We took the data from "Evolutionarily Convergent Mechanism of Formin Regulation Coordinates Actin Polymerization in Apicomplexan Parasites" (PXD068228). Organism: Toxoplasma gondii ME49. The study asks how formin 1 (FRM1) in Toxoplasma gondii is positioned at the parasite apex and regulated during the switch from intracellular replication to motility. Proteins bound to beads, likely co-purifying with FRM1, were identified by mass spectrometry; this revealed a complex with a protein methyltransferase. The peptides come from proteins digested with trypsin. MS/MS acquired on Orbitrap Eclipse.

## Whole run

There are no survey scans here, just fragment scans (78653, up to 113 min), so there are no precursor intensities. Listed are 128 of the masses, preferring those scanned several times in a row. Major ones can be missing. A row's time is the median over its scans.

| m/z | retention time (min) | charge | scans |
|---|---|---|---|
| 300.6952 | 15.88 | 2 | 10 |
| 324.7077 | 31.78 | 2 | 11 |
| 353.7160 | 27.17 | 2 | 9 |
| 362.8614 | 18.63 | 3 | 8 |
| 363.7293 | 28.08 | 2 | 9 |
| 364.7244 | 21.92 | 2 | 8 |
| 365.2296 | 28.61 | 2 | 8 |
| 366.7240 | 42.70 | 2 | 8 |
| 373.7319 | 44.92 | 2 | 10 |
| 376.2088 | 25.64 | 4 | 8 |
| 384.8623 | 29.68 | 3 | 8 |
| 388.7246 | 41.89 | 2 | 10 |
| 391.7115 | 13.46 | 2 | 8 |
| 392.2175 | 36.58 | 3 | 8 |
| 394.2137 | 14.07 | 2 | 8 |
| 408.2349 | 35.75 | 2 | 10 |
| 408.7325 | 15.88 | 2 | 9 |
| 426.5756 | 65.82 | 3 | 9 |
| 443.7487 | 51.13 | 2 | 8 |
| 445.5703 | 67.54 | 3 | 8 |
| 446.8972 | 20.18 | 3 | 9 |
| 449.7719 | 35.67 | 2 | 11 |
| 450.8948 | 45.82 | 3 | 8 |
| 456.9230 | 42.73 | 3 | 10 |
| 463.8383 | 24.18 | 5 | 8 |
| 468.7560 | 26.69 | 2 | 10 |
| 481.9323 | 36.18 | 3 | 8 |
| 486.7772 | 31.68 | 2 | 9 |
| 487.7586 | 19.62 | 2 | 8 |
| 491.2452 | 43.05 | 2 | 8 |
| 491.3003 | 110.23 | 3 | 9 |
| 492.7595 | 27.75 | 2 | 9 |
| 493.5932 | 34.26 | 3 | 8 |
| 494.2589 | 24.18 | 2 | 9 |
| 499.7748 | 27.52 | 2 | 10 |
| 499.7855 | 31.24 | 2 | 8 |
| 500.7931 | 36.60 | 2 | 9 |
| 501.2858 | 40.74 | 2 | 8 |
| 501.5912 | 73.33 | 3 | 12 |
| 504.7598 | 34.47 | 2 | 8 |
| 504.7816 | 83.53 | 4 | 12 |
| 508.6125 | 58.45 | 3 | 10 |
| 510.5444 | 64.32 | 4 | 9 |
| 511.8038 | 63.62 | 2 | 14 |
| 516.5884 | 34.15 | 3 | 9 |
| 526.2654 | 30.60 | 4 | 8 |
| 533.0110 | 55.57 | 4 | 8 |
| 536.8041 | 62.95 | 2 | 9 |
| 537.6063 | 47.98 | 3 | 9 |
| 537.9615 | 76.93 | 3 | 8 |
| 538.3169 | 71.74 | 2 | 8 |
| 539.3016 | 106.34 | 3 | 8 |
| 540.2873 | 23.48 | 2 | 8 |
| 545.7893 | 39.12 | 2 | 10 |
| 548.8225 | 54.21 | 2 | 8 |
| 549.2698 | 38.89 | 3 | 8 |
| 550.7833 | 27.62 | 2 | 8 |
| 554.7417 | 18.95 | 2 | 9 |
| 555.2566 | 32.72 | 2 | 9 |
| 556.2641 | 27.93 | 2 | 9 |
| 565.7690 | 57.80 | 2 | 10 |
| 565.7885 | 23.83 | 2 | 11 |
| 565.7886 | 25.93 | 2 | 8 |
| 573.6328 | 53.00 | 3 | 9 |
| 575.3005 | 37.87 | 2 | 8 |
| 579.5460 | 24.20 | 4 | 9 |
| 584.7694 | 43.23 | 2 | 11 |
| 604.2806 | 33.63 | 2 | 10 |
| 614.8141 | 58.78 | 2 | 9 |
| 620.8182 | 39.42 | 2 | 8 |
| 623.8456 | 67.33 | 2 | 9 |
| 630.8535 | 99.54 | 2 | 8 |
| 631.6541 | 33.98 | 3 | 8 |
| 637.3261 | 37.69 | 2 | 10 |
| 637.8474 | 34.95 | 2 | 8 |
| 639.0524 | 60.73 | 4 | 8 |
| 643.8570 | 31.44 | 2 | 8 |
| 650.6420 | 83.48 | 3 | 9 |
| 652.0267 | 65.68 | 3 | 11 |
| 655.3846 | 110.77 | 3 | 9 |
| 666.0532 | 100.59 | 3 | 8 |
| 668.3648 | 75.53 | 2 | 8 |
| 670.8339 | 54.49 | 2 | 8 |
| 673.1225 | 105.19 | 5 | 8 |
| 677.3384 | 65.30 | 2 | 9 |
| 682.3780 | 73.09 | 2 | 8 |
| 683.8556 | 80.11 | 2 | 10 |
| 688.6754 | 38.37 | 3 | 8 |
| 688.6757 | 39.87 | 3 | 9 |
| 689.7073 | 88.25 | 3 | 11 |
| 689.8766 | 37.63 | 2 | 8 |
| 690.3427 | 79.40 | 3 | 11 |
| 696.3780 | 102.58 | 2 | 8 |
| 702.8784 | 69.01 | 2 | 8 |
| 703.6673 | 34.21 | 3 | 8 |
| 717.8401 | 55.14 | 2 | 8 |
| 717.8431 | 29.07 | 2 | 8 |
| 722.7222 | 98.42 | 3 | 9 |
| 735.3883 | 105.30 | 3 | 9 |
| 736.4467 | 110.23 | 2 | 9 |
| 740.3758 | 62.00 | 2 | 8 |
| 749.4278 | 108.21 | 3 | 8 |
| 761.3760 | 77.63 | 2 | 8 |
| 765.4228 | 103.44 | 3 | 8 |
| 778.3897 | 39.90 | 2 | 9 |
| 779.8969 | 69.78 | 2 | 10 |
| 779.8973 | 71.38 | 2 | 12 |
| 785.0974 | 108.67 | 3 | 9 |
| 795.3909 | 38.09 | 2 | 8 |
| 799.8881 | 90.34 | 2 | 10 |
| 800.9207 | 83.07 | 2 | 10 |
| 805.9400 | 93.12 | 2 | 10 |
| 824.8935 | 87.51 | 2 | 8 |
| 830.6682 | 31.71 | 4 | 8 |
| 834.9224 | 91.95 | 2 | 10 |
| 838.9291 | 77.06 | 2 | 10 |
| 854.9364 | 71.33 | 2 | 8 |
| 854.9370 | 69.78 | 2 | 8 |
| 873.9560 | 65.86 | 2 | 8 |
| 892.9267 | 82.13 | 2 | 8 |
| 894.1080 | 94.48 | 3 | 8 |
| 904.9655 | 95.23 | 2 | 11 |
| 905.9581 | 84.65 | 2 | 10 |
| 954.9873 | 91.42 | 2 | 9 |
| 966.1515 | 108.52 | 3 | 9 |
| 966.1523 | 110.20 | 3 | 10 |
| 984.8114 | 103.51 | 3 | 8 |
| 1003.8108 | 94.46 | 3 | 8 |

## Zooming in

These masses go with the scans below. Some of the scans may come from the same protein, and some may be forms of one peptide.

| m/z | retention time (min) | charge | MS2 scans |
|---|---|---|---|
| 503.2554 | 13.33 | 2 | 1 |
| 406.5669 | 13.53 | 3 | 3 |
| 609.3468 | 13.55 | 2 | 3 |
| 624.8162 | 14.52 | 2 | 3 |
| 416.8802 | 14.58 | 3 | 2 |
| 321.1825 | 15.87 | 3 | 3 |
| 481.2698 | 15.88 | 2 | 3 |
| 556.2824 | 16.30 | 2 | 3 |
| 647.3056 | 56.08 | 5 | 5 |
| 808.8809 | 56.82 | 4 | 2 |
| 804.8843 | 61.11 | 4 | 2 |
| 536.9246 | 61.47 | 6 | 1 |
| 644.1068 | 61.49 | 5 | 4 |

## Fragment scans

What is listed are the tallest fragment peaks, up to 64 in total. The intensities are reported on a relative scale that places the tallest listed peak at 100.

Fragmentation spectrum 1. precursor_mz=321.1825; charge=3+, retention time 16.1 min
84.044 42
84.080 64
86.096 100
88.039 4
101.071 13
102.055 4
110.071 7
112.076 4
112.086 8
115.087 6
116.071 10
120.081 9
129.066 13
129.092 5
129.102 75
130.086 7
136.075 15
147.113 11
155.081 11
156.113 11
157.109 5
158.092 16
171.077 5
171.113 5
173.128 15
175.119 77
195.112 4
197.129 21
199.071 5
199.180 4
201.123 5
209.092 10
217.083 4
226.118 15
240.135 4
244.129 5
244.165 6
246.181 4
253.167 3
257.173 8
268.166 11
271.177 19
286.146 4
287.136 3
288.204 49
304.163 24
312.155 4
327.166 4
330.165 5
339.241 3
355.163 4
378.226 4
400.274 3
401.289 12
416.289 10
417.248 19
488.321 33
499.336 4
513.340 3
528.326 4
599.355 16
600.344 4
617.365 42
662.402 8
Rank 1: TDKESLLR
How sure: almost certain, 99%
Source protein: non-specific serine/threonine protein kinase (CDPK1, A0A125YH30)
Assigned peaks: imm. E-H2O = 84.04, imm. K-NH3 = 84.08, imm. L/I = 86.10, imm. D = 88.04, imm. E = 102.06, imm. R-NH3 = 112.09, y1-H2O = 157.11, y1-NH3 = 158.09, int(SL-CO) = 173.13, y1 = 175.12, b2-H2O = 199.07, int(SL) = 201.12, b2 = 217.08, int(DK) = 244.13, y2-NH3 = 271.18, y2 = 288.20, int(ESL-H2O) = 312.16, b3-H2O = 327.17, int(ESL) = 330.17, y3 = 401.29, y4 = 488.32, y5-H2O = 599.36, y5 = 617.37

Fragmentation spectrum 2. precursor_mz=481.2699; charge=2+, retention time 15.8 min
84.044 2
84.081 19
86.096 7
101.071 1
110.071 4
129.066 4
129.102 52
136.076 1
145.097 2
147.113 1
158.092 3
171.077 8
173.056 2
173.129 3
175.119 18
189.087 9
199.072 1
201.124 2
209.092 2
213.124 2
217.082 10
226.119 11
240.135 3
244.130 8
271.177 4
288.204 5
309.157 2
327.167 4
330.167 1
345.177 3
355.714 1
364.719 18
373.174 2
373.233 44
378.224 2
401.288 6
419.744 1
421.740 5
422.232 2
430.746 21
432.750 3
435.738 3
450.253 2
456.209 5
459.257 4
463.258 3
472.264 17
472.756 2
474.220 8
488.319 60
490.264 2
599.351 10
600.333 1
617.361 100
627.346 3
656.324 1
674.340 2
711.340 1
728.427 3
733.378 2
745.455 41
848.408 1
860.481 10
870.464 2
The same neutral mass as scan 1, in a different charge state and at about the same time. Shared peaks include that scan's b2, y1, y2, y3, y4 and y5.
Rank 1: TDKESLLR
How sure: almost certain, 99%
Source protein: non-specific serine/threonine protein kinase (CDPK1, A0A125YH30)
Assigned peaks: imm. E-H2O = 84.04, imm. K-NH3 = 84.08, imm. L/I = 86.10, y1-NH3 = 158.09, int(SL-CO) = 173.13, y1 = 175.12, a2 = 189.09, b2-H2O = 199.07, int(SL) = 201.12, b2 = 217.08, int(DK) = 244.13, y2-NH3 = 271.18, y2 = 288.20, b3-H2O = 327.17, int(ESL) = 330.17, b3 = 345.18, y6-NH3²⁺ = 364.72, int(DKE) = 373.17, y6²⁺ = 373.23, y3 = 401.29, y7-H2O²⁺ = 421.74, y7-NH3²⁺ = 422.23, y7²⁺ = 430.75, b4-H2O = 456.21, precursor-H2O²⁺ = 472.26, precursor-NH3²⁺ = 472.76, b4 = 474.22, y4 = 488.32, y5-H2O = 599.35, y5-NH3 = 600.33, y5 = 617.36, b6-H2O = 656.32, b6 = 674.34, y6-NH3 = 728.43, y6 = 745.46, y7 = 860.48

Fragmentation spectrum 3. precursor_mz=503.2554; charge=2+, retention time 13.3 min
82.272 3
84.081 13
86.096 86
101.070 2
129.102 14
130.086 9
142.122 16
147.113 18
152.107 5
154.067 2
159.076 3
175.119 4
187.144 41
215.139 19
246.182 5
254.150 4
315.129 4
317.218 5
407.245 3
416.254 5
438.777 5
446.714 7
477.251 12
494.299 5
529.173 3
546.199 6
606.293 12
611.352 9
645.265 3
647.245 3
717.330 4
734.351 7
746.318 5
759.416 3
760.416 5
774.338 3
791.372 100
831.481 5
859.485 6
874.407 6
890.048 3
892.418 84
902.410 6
Rank 1: ITGQEC(cam)AVK
How sure: almost certain, 99%
Source protein: non-specific serine/threonine protein kinase (CDPK1, A0A125YH30)
Assigned peaks: imm. K-NH3 = 84.08, imm. L/I = 86.10, imm. Q = 101.07, y1-H2O = 129.10, y1-NH3 = 130.09, y1 = 147.11, int(TG) = 159.08, a2 = 187.14, b2 = 215.14, y2 = 246.18, b3-H2O = 254.15, int(GQE) = 315.13, y3 = 317.22, y8²⁺ = 446.71, y4 = 477.25, y5 = 606.29, y6-NH3 = 717.33, y6 = 734.35, y7-NH3 = 774.34, y7 = 791.37, y8-H2O = 874.41, y8 = 892.42

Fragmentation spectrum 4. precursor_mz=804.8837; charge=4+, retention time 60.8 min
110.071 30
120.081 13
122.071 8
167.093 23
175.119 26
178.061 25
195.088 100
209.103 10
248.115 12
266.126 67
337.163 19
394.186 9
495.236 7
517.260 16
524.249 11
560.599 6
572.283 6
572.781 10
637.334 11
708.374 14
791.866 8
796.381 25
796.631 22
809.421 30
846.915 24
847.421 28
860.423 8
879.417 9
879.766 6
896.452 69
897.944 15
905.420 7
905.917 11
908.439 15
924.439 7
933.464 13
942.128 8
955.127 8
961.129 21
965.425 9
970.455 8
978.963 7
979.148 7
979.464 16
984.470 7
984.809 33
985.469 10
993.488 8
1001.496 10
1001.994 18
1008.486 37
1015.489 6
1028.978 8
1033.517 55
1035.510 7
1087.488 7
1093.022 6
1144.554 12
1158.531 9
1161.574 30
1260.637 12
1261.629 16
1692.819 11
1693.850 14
Rank 1: GHAAGTSGGPGDHLHATPGMFVQHSTAIFSDR
How sure: almost certain, 99%
Source protein: non-specific serine/threonine protein kinase (CDPK1, A0A125YH30)
Assigned peaks: imm. H = 110.07, imm. F = 120.08, a2 = 167.09, y1 = 175.12, b2 = 195.09, int(HA) = 209.10, b3-H2O = 248.12, b3 = 266.13, b4 = 337.16, b5 = 394.19, b6 = 495.24, y9²⁺ = 517.26, y4 = 524.25, y10-H2O²⁺ = 572.28, y10-NH3²⁺ = 572.78, y5 = 637.33, y6 = 708.37, y7 = 809.42, y15²⁺ = 846.92, y15²⁺ 13C = 847.42, y8-NH3 = 879.42, y8 = 896.45, b20²⁺ = 905.42, b20²⁺ 13C = 905.92, y17-NH3²⁺ = 924.44, b12 = 965.43, b21²⁺ = 978.96, y29³⁺ = 984.47, y18²⁺ = 1001.50, y18²⁺ 13C = 1001.99, y9-H2O = 1015.49, y9 = 1033.52, y10-NH3 = 1144.55, y10 = 1161.57, y11 = 1260.64, y15 = 1692.82

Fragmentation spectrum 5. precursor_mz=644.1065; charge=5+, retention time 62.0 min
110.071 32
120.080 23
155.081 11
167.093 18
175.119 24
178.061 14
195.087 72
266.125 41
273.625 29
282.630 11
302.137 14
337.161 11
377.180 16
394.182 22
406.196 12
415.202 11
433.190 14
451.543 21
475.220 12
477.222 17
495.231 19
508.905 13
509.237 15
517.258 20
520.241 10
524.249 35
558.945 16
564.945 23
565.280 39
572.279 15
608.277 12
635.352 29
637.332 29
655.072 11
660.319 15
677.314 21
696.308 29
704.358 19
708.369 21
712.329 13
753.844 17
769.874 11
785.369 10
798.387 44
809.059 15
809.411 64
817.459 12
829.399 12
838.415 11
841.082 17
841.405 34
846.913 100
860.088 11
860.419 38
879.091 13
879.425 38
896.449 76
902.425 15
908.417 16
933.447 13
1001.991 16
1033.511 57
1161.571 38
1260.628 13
The same neutral mass as scan 4, in a different charge state. Recurring here: that scan's y6, y7, y8, y9, y9²⁺, y10, y11 and y15²⁺.
Rank 1: GHAAGTSGGPGDHLHATPGMFVQHSTAIFSDR
How sure: almost certain, 99%
Source protein: non-specific serine/threonine protein kinase (CDPK1, A0A125YH30)
Assigned peaks: imm. H = 110.07, imm. F = 120.08, int(GP) = 155.08, a2 = 167.09, y1 = 175.12, b2 = 195.09, b3 = 266.13, b7-H2O²⁺ = 282.63, b4 = 337.16, y3 = 377.18, b5 = 394.18, int(PGMF) = 433.19, b15³⁺ = 451.54, b16³⁺ = 475.22, b6-H2O = 477.22, b6 = 495.23, b17³⁺ = 508.91, b17³⁺ 13C = 509.24, y9²⁺ = 517.26, y4 = 524.25, y15³⁺ = 564.95, y15³⁺ 13C = 565.28, y10-H2O²⁺ = 572.28, b14²⁺ = 608.28, y5 = 637.33, int(PGMFVQ) = 660.32, b9 = 696.31, y12²⁺ = 704.36, y6 = 708.37, b16²⁺ = 712.33, b17-H2O²⁺ = 753.84, y13²⁺ = 769.87, y14²⁺ = 798.39, y7 = 809.41, y15-NH3²⁺ = 838.42, y23³⁺ = 841.08, y15²⁺ = 846.91, y24³⁺ = 860.09, y25³⁺ = 879.09, y8-NH3 = 879.43, y8 = 896.45, y9 = 1033.51, y10 = 1161.57, y11 = 1260.63

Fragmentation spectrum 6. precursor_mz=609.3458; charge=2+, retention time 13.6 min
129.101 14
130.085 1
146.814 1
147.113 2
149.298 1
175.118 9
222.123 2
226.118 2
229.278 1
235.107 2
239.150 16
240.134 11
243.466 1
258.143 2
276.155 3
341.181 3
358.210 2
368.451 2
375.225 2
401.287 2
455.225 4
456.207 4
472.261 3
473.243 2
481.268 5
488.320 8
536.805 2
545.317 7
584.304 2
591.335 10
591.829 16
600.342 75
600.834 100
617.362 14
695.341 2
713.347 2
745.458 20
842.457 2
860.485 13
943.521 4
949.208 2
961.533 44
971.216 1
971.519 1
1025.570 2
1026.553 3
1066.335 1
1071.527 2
Against scan 1, the neutral mass is about 256.15 Da heavier. Shared peaks include that scan's y1, y3, y4 and y5.
Rank 1: QKTDKESLLR
How sure: almost certain, 99%
Source protein: non-specific serine/threonine protein kinase (CDPK1, A0A125YH30)
Assigned peaks: y1 = 175.12, b2-H2O = 239.15, b2-NH3 = 240.13, int(KE) = 258.14, b3-NH3 = 341.18, b3 = 358.21, y3 = 401.29, b4-H2O = 455.23, b4-NH3 = 456.21, y8-H2O²⁺ = 472.26, y8²⁺ = 481.27, y4 = 488.32, y9-NH3²⁺ = 536.81, y9²⁺ = 545.32, b5-NH3 = 584.30, precursor-H2O²⁺ = 600.34, precursor-NH3²⁺ = 600.83, y5 = 617.36, b6-NH3 = 713.35, y6 = 745.46, y7 = 860.49, y8-H2O = 943.52, y8 = 961.53, b9-H2O = 1025.57, b9-NH3 = 1026.55

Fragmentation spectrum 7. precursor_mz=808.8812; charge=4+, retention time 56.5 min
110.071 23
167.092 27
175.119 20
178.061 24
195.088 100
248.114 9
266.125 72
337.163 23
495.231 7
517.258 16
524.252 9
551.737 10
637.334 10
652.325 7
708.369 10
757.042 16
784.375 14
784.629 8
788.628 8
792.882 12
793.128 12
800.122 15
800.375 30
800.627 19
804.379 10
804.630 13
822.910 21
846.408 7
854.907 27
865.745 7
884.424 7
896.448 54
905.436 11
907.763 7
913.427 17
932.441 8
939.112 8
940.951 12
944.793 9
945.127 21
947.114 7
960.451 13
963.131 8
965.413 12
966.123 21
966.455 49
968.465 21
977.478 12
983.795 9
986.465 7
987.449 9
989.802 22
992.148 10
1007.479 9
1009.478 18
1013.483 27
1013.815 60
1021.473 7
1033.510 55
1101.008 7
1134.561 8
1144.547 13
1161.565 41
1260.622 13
Relative to scan 4, this peptide measures about 15.99 Da heavier. Recurring here: that scan's y4, y5, y6, y8, y9, y9²⁺, y10 and y11. Shifted by that mass, divided by the ion's charge: scan 4's y15²⁺ to 854.91, y18²⁺ to 1009.48, y29³⁺ to 989.80.
Rank 1: GHAAGTSGGPGDHLHATPGM(ox)FVQHSTAIFSDR
How sure: almost certain, 99%
Source protein: non-specific serine/threonine protein kinase (CDPK1, A0A125YH30)
Assigned peaks: imm. H = 110.07, a2 = 167.09, y1 = 175.12, b2 = 195.09, b3 = 266.13, b4 = 337.16, b6 = 495.23, y9²⁺ = 517.26, y4 = 524.25, b13²⁺ = 551.74, y5 = 637.33, y6 = 708.37, precursor-CH4SO⁴⁺ = 792.88, precursor-CH4SO⁴⁺ 13C = 793.13, precursor-H2O⁴⁺ = 804.38, precursor-NH3⁴⁺ = 804.63, y15-CH4SO²⁺ = 822.91, y23³⁺ = 846.41, y15²⁺ = 854.91, y25³⁺ = 884.42, y8 = 896.45, y16²⁺ = 905.44, y26³⁺ = 913.43, y17-NH3²⁺ = 932.44, y17²⁺ = 940.95, y27³⁺ = 947.11, b12 = 965.41, y28³⁺ = 966.12, y28³⁺ 13C = 966.46, y18-CH4SO²⁺ = 977.48, y29³⁺ = 989.80, y18²⁺ = 1009.48, y30³⁺ = 1013.48, y30³⁺ 13C = 1013.82, y9 = 1033.51, y20²⁺ = 1134.56, y10-NH3 = 1144.55, y10 = 1161.57, y11 = 1260.62

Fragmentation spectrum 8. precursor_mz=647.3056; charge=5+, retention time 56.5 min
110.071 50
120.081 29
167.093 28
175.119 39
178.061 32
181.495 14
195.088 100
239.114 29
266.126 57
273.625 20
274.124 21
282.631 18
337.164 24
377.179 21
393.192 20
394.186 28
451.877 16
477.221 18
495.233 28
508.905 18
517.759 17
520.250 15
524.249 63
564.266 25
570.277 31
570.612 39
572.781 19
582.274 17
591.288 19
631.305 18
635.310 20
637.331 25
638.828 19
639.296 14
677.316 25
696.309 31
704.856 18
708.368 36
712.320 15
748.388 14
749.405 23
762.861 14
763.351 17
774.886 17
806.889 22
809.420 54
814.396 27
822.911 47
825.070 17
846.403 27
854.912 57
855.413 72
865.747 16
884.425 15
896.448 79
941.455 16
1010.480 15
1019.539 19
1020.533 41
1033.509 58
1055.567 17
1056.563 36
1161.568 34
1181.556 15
The same neutral mass as scan 7, at another charge and at about the same time. Recurring here: scan 7's y5, y6, y8, y9, y10, y15²⁺, y23³⁺ and y25³⁺.
Rank 1: GHAAGTSGGPGDHLHATPGM(ox)FVQHSTAIFSDR
How sure: almost certain, 99%
Source protein: non-specific serine/threonine protein kinase (CDPK1, A0A125YH30)
Assigned peaks: imm. H = 110.07, imm. F = 120.08, a2 = 167.09, y1 = 175.12, b2 = 195.09, b6-H2O²⁺ = 239.11, b3 = 266.13, b7-H2O²⁺ = 282.63, b4 = 337.16, y3 = 377.18, b5 = 394.19, b6-H2O = 477.22, b6 = 495.23, b17³⁺ = 508.91, int(PGDHL) = 520.25, y4 = 524.25, y15³⁺ = 570.28, y15³⁺ 13C = 570.61, y10-NH3²⁺ = 572.78, b7 = 582.27, y5 = 637.33, b8 = 639.30, b9 = 696.31, y6 = 708.37, b16²⁺ = 712.32, b17²⁺ = 762.86, y7 = 809.42, y15-CH4SO²⁺ = 822.91, y23³⁺ = 846.40, y15²⁺ = 854.91, y15²⁺ 13C = 855.41, y25³⁺ = 884.43, y8 = 896.45, y9 = 1033.51, y10 = 1161.57

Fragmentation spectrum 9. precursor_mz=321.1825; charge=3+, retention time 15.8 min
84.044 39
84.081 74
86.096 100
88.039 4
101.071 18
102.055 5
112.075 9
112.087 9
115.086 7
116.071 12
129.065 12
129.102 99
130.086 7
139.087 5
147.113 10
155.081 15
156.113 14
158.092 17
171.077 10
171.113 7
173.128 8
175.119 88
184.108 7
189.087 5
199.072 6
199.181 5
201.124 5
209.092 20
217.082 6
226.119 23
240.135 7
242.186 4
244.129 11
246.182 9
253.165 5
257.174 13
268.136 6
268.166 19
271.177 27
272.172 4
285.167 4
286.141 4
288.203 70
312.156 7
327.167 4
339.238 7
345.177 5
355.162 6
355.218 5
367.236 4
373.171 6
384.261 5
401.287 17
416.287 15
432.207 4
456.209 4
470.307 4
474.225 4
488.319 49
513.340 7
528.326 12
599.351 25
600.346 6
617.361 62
The same precursor as scan 1 and at about the same time. Recurring here: scan 1's b2, y1, y2, y3, y4 and y5.
Rank 1: TDKESLLR
How sure: almost certain, 99%
Source protein: non-specific serine/threonine protein kinase (CDPK1, A0A125YH30)
Assigned peaks: imm. E-H2O = 84.04, imm. K-NH3 = 84.08, imm. L/I = 86.10, imm. D = 88.04, imm. E = 102.06, imm. R-NH3 = 112.09, y1-NH3 = 158.09, int(SL-CO) = 173.13, y1 = 175.12, a2 = 189.09, b2-H2O = 199.07, int(SL) = 201.12, b2 = 217.08, int(DK) = 244.13, y2-NH3 = 271.18, y2 = 288.20, b3-H2O = 327.17, b3 = 345.18, int(DKE-H2O) = 355.16, int(DKE) = 373.17, y3-NH3 = 384.26, y3 = 401.29, b4-H2O = 456.21, y4-H2O = 470.31, b4 = 474.23, y4 = 488.32, y5-H2O = 599.35, y5 = 617.36

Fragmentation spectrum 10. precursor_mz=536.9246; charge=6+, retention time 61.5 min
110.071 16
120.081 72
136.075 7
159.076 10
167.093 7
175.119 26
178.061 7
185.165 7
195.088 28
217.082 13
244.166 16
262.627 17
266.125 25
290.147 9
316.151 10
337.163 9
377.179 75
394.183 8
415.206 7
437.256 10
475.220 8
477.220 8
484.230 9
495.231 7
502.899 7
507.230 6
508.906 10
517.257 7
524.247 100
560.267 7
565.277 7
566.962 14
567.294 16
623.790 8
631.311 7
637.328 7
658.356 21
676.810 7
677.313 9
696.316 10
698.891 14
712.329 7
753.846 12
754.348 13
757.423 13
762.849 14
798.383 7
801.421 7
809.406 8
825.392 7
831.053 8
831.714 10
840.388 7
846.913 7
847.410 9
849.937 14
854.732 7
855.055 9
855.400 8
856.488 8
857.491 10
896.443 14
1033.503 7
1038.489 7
Same neutral mass as scan 4, in a different charge state. Shared peaks include scan 4's y1, y4, y5, y7, y8, y9, y9²⁺ and y15²⁺.
Rank 1: GHAAGTSGGPGDHLHATPGMFVQHSTAIFSDR
How sure: almost certain, 99%
Source protein: non-specific serine/threonine protein kinase (CDPK1, A0A125YH30)
Assigned peaks: imm. H = 110.07, imm. F = 120.08, int(GT) = 159.08, a2 = 167.09, y1 = 175.12, b2 = 195.09, y4²⁺ = 262.63, b3 = 266.13, y2 = 290.15, b4 = 337.16, y3 = 377.18, b5 = 394.18, b16³⁺ = 475.22, b6-H2O = 477.22, b6 = 495.23, b17³⁺ = 508.91, y9²⁺ = 517.26, y4 = 524.25, b19³⁺ = 560.27, y5 = 637.33, b15²⁺ = 676.81, b15²⁺ 13C = 677.31, b9 = 696.32, b16²⁺ = 712.33, b17-H2O²⁺ = 753.85, b17-H2O²⁺ 13C = 754.35, b17²⁺ = 762.85, y14²⁺ = 798.38, y7 = 809.41, y15²⁺ = 846.91, y15²⁺ 13C = 847.41, y8 = 896.44, y9 = 1033.50

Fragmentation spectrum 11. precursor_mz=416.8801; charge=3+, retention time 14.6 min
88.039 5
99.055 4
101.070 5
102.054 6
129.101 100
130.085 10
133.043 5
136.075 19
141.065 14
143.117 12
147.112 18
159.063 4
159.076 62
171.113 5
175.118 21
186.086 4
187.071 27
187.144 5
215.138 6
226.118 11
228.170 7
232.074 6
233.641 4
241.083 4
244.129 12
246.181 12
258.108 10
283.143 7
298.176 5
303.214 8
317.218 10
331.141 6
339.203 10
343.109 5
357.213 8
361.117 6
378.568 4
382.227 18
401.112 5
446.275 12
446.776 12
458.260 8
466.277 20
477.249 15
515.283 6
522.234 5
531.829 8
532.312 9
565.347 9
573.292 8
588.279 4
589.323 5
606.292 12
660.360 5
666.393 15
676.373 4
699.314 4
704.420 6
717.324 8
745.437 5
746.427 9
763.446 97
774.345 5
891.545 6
Relative to scan 3, the neutral mass is about 243.12 Da heavier. The peaks in common include scan 3's y1, y2, y3, y4 and y5. Moved by the same mass: scan 3's b2 to 458.26 (b4 here).
Rank 1: DKITGQEC(cam)AVK
How sure: almost certain, 99%
Source protein: non-specific serine/threonine protein kinase (CDPK1, A0A125YH30)
Assigned peaks: a1 = 88.04, imm. Q = 101.07, imm. E = 102.05, y1-H2O = 129.10, y1-NH3 = 130.09, imm. C(cam) = 133.04, y1 = 147.11, b2-H2O = 226.12, y2-H2O = 228.17, b2 = 244.13, y2 = 246.18, y3 = 317.22, b3-H2O = 339.20, b3 = 357.21, b4 = 458.26, y4 = 477.25, b5 = 515.28, y5-H2O = 588.28, y5 = 606.29, y6-NH3 = 717.32, y7-NH3 = 774.35
Likely also present: DAAVKPTVYKR/3 at m/z 416.58, with y1 = 175.12, b2 = 187.07, b3 = 258.11, y2 = 303.21, y3 = 466.28, y4 = 565.35, y5 = 666.39, y6 = 763.45, y7 = 891.55

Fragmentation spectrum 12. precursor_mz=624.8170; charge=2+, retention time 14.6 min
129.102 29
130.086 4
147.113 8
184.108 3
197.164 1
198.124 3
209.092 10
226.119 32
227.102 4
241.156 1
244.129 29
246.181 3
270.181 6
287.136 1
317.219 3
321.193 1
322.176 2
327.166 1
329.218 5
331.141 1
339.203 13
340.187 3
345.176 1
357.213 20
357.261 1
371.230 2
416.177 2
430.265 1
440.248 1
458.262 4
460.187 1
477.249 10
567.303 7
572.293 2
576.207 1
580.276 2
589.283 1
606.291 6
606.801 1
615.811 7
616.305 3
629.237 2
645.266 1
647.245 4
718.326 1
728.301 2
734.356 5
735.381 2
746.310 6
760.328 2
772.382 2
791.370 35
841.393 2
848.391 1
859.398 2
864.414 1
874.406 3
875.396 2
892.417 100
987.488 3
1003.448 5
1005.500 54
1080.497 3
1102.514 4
Same neutral mass as scan 11, in a different charge state and at about the same time. Shared peaks include scan 11's b2, b3, b4, y1, y2, y3, y4 and y5.
Rank 1: DKITGQEC(cam)AVK
How sure: almost certain, 99%
Source protein: non-specific serine/threonine protein kinase (CDPK1, A0A125YH30)
Assigned peaks: y1-H2O = 129.10, y1-NH3 = 130.09, y1 = 147.11, b2-H2O = 226.12, b2-NH3 = 227.10, b2 = 244.13, y2 = 246.18, int(TGQ) = 287.14, y3 = 317.22, b6²⁺ = 322.18, a3 = 329.22, int(C(cam)AV) = 331.14, b3-H2O = 339.20, b3-NH3 = 340.19, b3 = 357.21, int(TGQE) = 416.18, a4 = 430.27, b4-H2O = 440.25, b4 = 458.26, int(EC(cam)AV) = 460.19, y4 = 477.25, y10²⁺ = 567.30, y5 = 606.29, precursor-H2O²⁺ = 615.81, precursor-NH3²⁺ = 616.31, y6 = 734.36, b7 = 772.38, y7 = 791.37, y8-H2O = 874.41, y8-NH3 = 875.40, y8 = 892.42, y9-H2O = 987.49, b9 = 1003.45, y9 = 1005.50, b10 = 1102.51

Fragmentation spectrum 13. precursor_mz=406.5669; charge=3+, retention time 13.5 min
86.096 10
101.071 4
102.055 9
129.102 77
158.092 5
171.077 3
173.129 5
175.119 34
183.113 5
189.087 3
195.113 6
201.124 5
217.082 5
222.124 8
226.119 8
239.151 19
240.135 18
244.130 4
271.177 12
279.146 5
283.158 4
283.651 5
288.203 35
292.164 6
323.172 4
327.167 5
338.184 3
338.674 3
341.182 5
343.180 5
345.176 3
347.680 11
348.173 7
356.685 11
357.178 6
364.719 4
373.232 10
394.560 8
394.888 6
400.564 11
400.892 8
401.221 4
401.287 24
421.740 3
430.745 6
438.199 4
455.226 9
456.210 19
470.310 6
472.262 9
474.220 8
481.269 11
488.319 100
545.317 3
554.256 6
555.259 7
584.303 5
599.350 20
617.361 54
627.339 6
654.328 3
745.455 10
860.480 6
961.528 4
Same neutral mass as scan 6, at another charge and at about the same time. Recurring here: that scan's y3, y4, y5, y6, y7, y8, y8²⁺ and y9²⁺.
Rank 1: QKTDKESLLR
How sure: almost certain, 99%
Source protein: non-specific serine/threonine protein kinase (CDPK1, A0A125YH30)
Assigned peaks: imm. L/I = 86.10, a1 = 101.07, imm. E = 102.06, y1-NH3 = 158.09, int(SL-CO) = 173.13, y1 = 175.12, int(SL-H2O) = 183.11, int(TD-CO) = 189.09, int(SL) = 201.12, int(TD) = 217.08, b2-H2O = 239.15, b2-NH3 = 240.14, int(DK) = 244.13, y2-NH3 = 271.18, y2 = 288.20, b5-H2O²⁺ = 292.16, int(KTD-H2O) = 327.17, b3-NH3 = 341.18, int(KTD) = 345.18, b6-H2O²⁺ = 356.69, b6-NH3²⁺ = 357.18, y6-NH3²⁺ = 364.72, y6²⁺ = 373.23, precursor-H2O³⁺ = 400.56, precursor-NH3³⁺ = 400.89, y3 = 401.29, y7-H2O²⁺ = 421.74, y7²⁺ = 430.75, b4-H2O = 455.23, b4-NH3 = 456.21, y4-H2O = 470.31, y8-H2O²⁺ = 472.26, int(TDKE) = 474.22, y8²⁺ = 481.27, y4 = 488.32, y9²⁺ = 545.32, b5-NH3 = 584.30, y5-H2O = 599.35, y5 = 617.36, y6 = 745.46, y7 = 860.48, y8 = 961.53

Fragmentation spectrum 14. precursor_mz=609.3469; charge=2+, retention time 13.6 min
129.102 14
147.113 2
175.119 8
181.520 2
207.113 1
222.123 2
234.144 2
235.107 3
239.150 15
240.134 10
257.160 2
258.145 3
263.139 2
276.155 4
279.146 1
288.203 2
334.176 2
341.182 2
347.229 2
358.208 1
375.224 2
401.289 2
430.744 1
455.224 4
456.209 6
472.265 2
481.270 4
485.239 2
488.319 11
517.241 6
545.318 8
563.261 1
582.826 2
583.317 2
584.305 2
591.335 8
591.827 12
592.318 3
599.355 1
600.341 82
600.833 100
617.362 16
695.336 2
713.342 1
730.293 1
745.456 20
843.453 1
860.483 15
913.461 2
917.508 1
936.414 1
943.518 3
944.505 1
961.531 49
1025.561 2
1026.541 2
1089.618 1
Same neutral mass as scan 13, at another charge and at about the same time. Recurring here: that scan's y4, y5, y6, y7, y7²⁺, y8, y8²⁺ and y9²⁺.
Rank 1: QKTDKESLLR
How sure: almost certain, 99%
Source protein: non-specific serine/threonine protein kinase (CDPK1, A0A125YH30)
Assigned peaks: y1 = 175.12, b2-H2O = 239.15, b2-NH3 = 240.13, b2 = 257.16, int(KE) = 258.15, y2 = 288.20, b3-NH3 = 341.18, b3 = 358.21, y3 = 401.29, y7²⁺ = 430.74, b4-H2O = 455.22, b4-NH3 = 456.21, y8-H2O²⁺ = 472.27, y8²⁺ = 481.27, y4 = 488.32, y9²⁺ = 545.32, b5-H2O = 583.32, b5-NH3 = 584.31, y5-H2O = 599.36, precursor-H2O²⁺ = 600.34, precursor-NH3²⁺ = 600.83, y5 = 617.36, b6-NH3 = 713.34, y6 = 745.46, y7-NH3 = 843.45, y7 = 860.48, b8-NH3 = 913.46, y8-H2O = 943.52, y8-NH3 = 944.51, y8 = 961.53, b9-H2O = 1025.56, b9-NH3 = 1026.54, y9 = 1089.62

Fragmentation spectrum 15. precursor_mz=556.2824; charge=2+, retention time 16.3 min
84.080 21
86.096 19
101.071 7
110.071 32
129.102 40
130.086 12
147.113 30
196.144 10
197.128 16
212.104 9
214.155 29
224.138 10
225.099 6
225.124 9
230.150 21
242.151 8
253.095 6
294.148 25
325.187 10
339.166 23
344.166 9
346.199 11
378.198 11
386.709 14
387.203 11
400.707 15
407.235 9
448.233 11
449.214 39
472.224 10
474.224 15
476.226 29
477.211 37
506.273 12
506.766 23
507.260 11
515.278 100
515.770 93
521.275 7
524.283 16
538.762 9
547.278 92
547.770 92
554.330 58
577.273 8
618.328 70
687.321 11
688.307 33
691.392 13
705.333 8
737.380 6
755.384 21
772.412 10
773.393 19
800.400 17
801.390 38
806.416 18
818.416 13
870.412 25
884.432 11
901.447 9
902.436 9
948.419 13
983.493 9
Rank 1: QLDHPNIM(ox)K
How sure: almost certain, 99%
Source protein: non-specific serine/threonine protein kinase (CDPK1, A0A125YH30)
Assigned peaks: imm. K-NH3 = 84.08, imm. L/I = 86.10, a1 = 101.07, imm. H = 110.07, y1-H2O = 129.10, y1-NH3 = 130.09, y1 = 147.11, int(PN) = 212.10, a2 = 214.16, b2-H2O = 224.14, int(DH-CO) = 225.10, b2-NH3 = 225.12, y2-CH4SO = 230.15, b2 = 242.15, int(DH) = 253.10, y2 = 294.15, int(PNI) = 325.19, b3-H2O = 339.17, b6-H2O²⁺ = 344.17, y6-CH4SO²⁺ = 346.20, y6²⁺ = 378.20, b7-H2O²⁺ = 400.71, y3 = 407.24, int(PNIM(ox)) = 472.22, b8-H2O²⁺ = 474.22, b4-H2O = 476.23, b4-NH3 = 477.21, y4 = 521.28, precursor-CH4SO²⁺ = 524.28, precursor-H2O²⁺ = 547.28, precursor-NH3²⁺ = 547.77, y5-CH4SO = 554.33, y5 = 618.33, b6-H2O = 687.32, b6-NH3 = 688.31, y6-CH4SO = 691.39, b6 = 705.33, y6 = 755.38, b7-H2O = 800.40, b7-NH3 = 801.39, y7-CH4SO = 806.42, b7 = 818.42, y7 = 870.41, b8-CH4SO = 901.45, b8-NH3 = 948.42, y8 = 983.49

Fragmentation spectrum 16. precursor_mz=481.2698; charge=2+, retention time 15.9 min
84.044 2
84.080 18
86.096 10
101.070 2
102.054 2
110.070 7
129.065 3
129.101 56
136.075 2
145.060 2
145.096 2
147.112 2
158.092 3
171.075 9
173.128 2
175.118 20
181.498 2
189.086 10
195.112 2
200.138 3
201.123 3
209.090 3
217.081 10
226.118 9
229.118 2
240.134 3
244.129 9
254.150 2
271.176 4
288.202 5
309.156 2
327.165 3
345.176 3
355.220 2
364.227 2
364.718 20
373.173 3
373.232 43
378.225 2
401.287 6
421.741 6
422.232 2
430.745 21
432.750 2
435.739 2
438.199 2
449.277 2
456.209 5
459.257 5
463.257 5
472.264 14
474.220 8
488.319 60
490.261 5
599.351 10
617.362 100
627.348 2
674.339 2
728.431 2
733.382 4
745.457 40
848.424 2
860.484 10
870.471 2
Same precursor as scan 2 and at about the same time. Shared peaks include that scan's y2, y3, y4, y5, y6, y6²⁺, y7 and y7²⁺.
Rank 1: TDKESLLR
How sure: almost certain, 99%
Source protein: non-specific serine/threonine protein kinase (CDPK1, A0A125YH30)
Assigned peaks: imm. E-H2O = 84.04, imm. K-NH3 = 84.08, imm. L/I = 86.10, imm. E = 102.05, y1-NH3 = 158.09, int(SL-CO) = 173.13, y1 = 175.12, a2 = 189.09, int(SL) = 201.12, b2 = 217.08, int(DK) = 244.13, y2-NH3 = 271.18, y2 = 288.20, b3-H2O = 327.17, b3 = 345.18, y6-H2O²⁺ = 364.23, y6-NH3²⁺ = 364.72, int(DKE) = 373.17, y6²⁺ = 373.23, y3 = 401.29, y7-H2O²⁺ = 421.74, y7-NH3²⁺ = 422.23, y7²⁺ = 430.75, b4-H2O = 456.21, precursor-H2O²⁺ = 472.26, b4 = 474.22, y4 = 488.32, y5-H2O = 599.35, y5 = 617.36, b6 = 674.34, y6-NH3 = 728.43, y6 = 745.46, y7 = 860.48

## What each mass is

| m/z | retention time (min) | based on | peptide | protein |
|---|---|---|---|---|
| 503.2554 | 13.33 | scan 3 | ITGQEC(cam)AVK | CDPK1 |
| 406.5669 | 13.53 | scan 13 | QKTDKESLLR | CDPK1 |
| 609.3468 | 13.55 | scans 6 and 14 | QKTDKESLLR | CDPK1 |
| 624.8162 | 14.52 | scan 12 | DKITGQEC(cam)AVK | CDPK1 |
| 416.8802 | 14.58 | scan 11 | DKITGQEC(cam)AVK | CDPK1 |
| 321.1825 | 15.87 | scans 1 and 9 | TDKESLLR | CDPK1 |
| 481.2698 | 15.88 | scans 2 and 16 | TDKESLLR | CDPK1 |
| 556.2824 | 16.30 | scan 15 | QLDHPNIM(ox)K | CDPK1 |
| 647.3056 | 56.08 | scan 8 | GHAAGTSGGPGDHLHATPGM(ox)FVQHSTAIFSDR | CDPK1 |
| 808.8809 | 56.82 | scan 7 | GHAAGTSGGPGDHLHATPGM(ox)FVQHSTAIFSDR | CDPK1 |
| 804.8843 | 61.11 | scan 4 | GHAAGTSGGPGDHLHATPGMFVQHSTAIFSDR | CDPK1 |
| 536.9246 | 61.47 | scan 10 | GHAAGTSGGPGDHLHATPGMFVQHSTAIFSDR | CDPK1 |
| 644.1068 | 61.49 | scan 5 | GHAAGTSGGPGDHLHATPGMFVQHSTAIFSDR | CDPK1 |

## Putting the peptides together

- Scans 1, 2, 3, 4, 5, 6, 7, 8, 9, 10, 11, 12, 13, 14, 15 and 16: 6 peptides of non-specific serine/threonine protein kinase (CDPK1, A0A125YH30). These scans cover residues 19-50, 70-80, 89-98 and 105-113 of its 582 residues.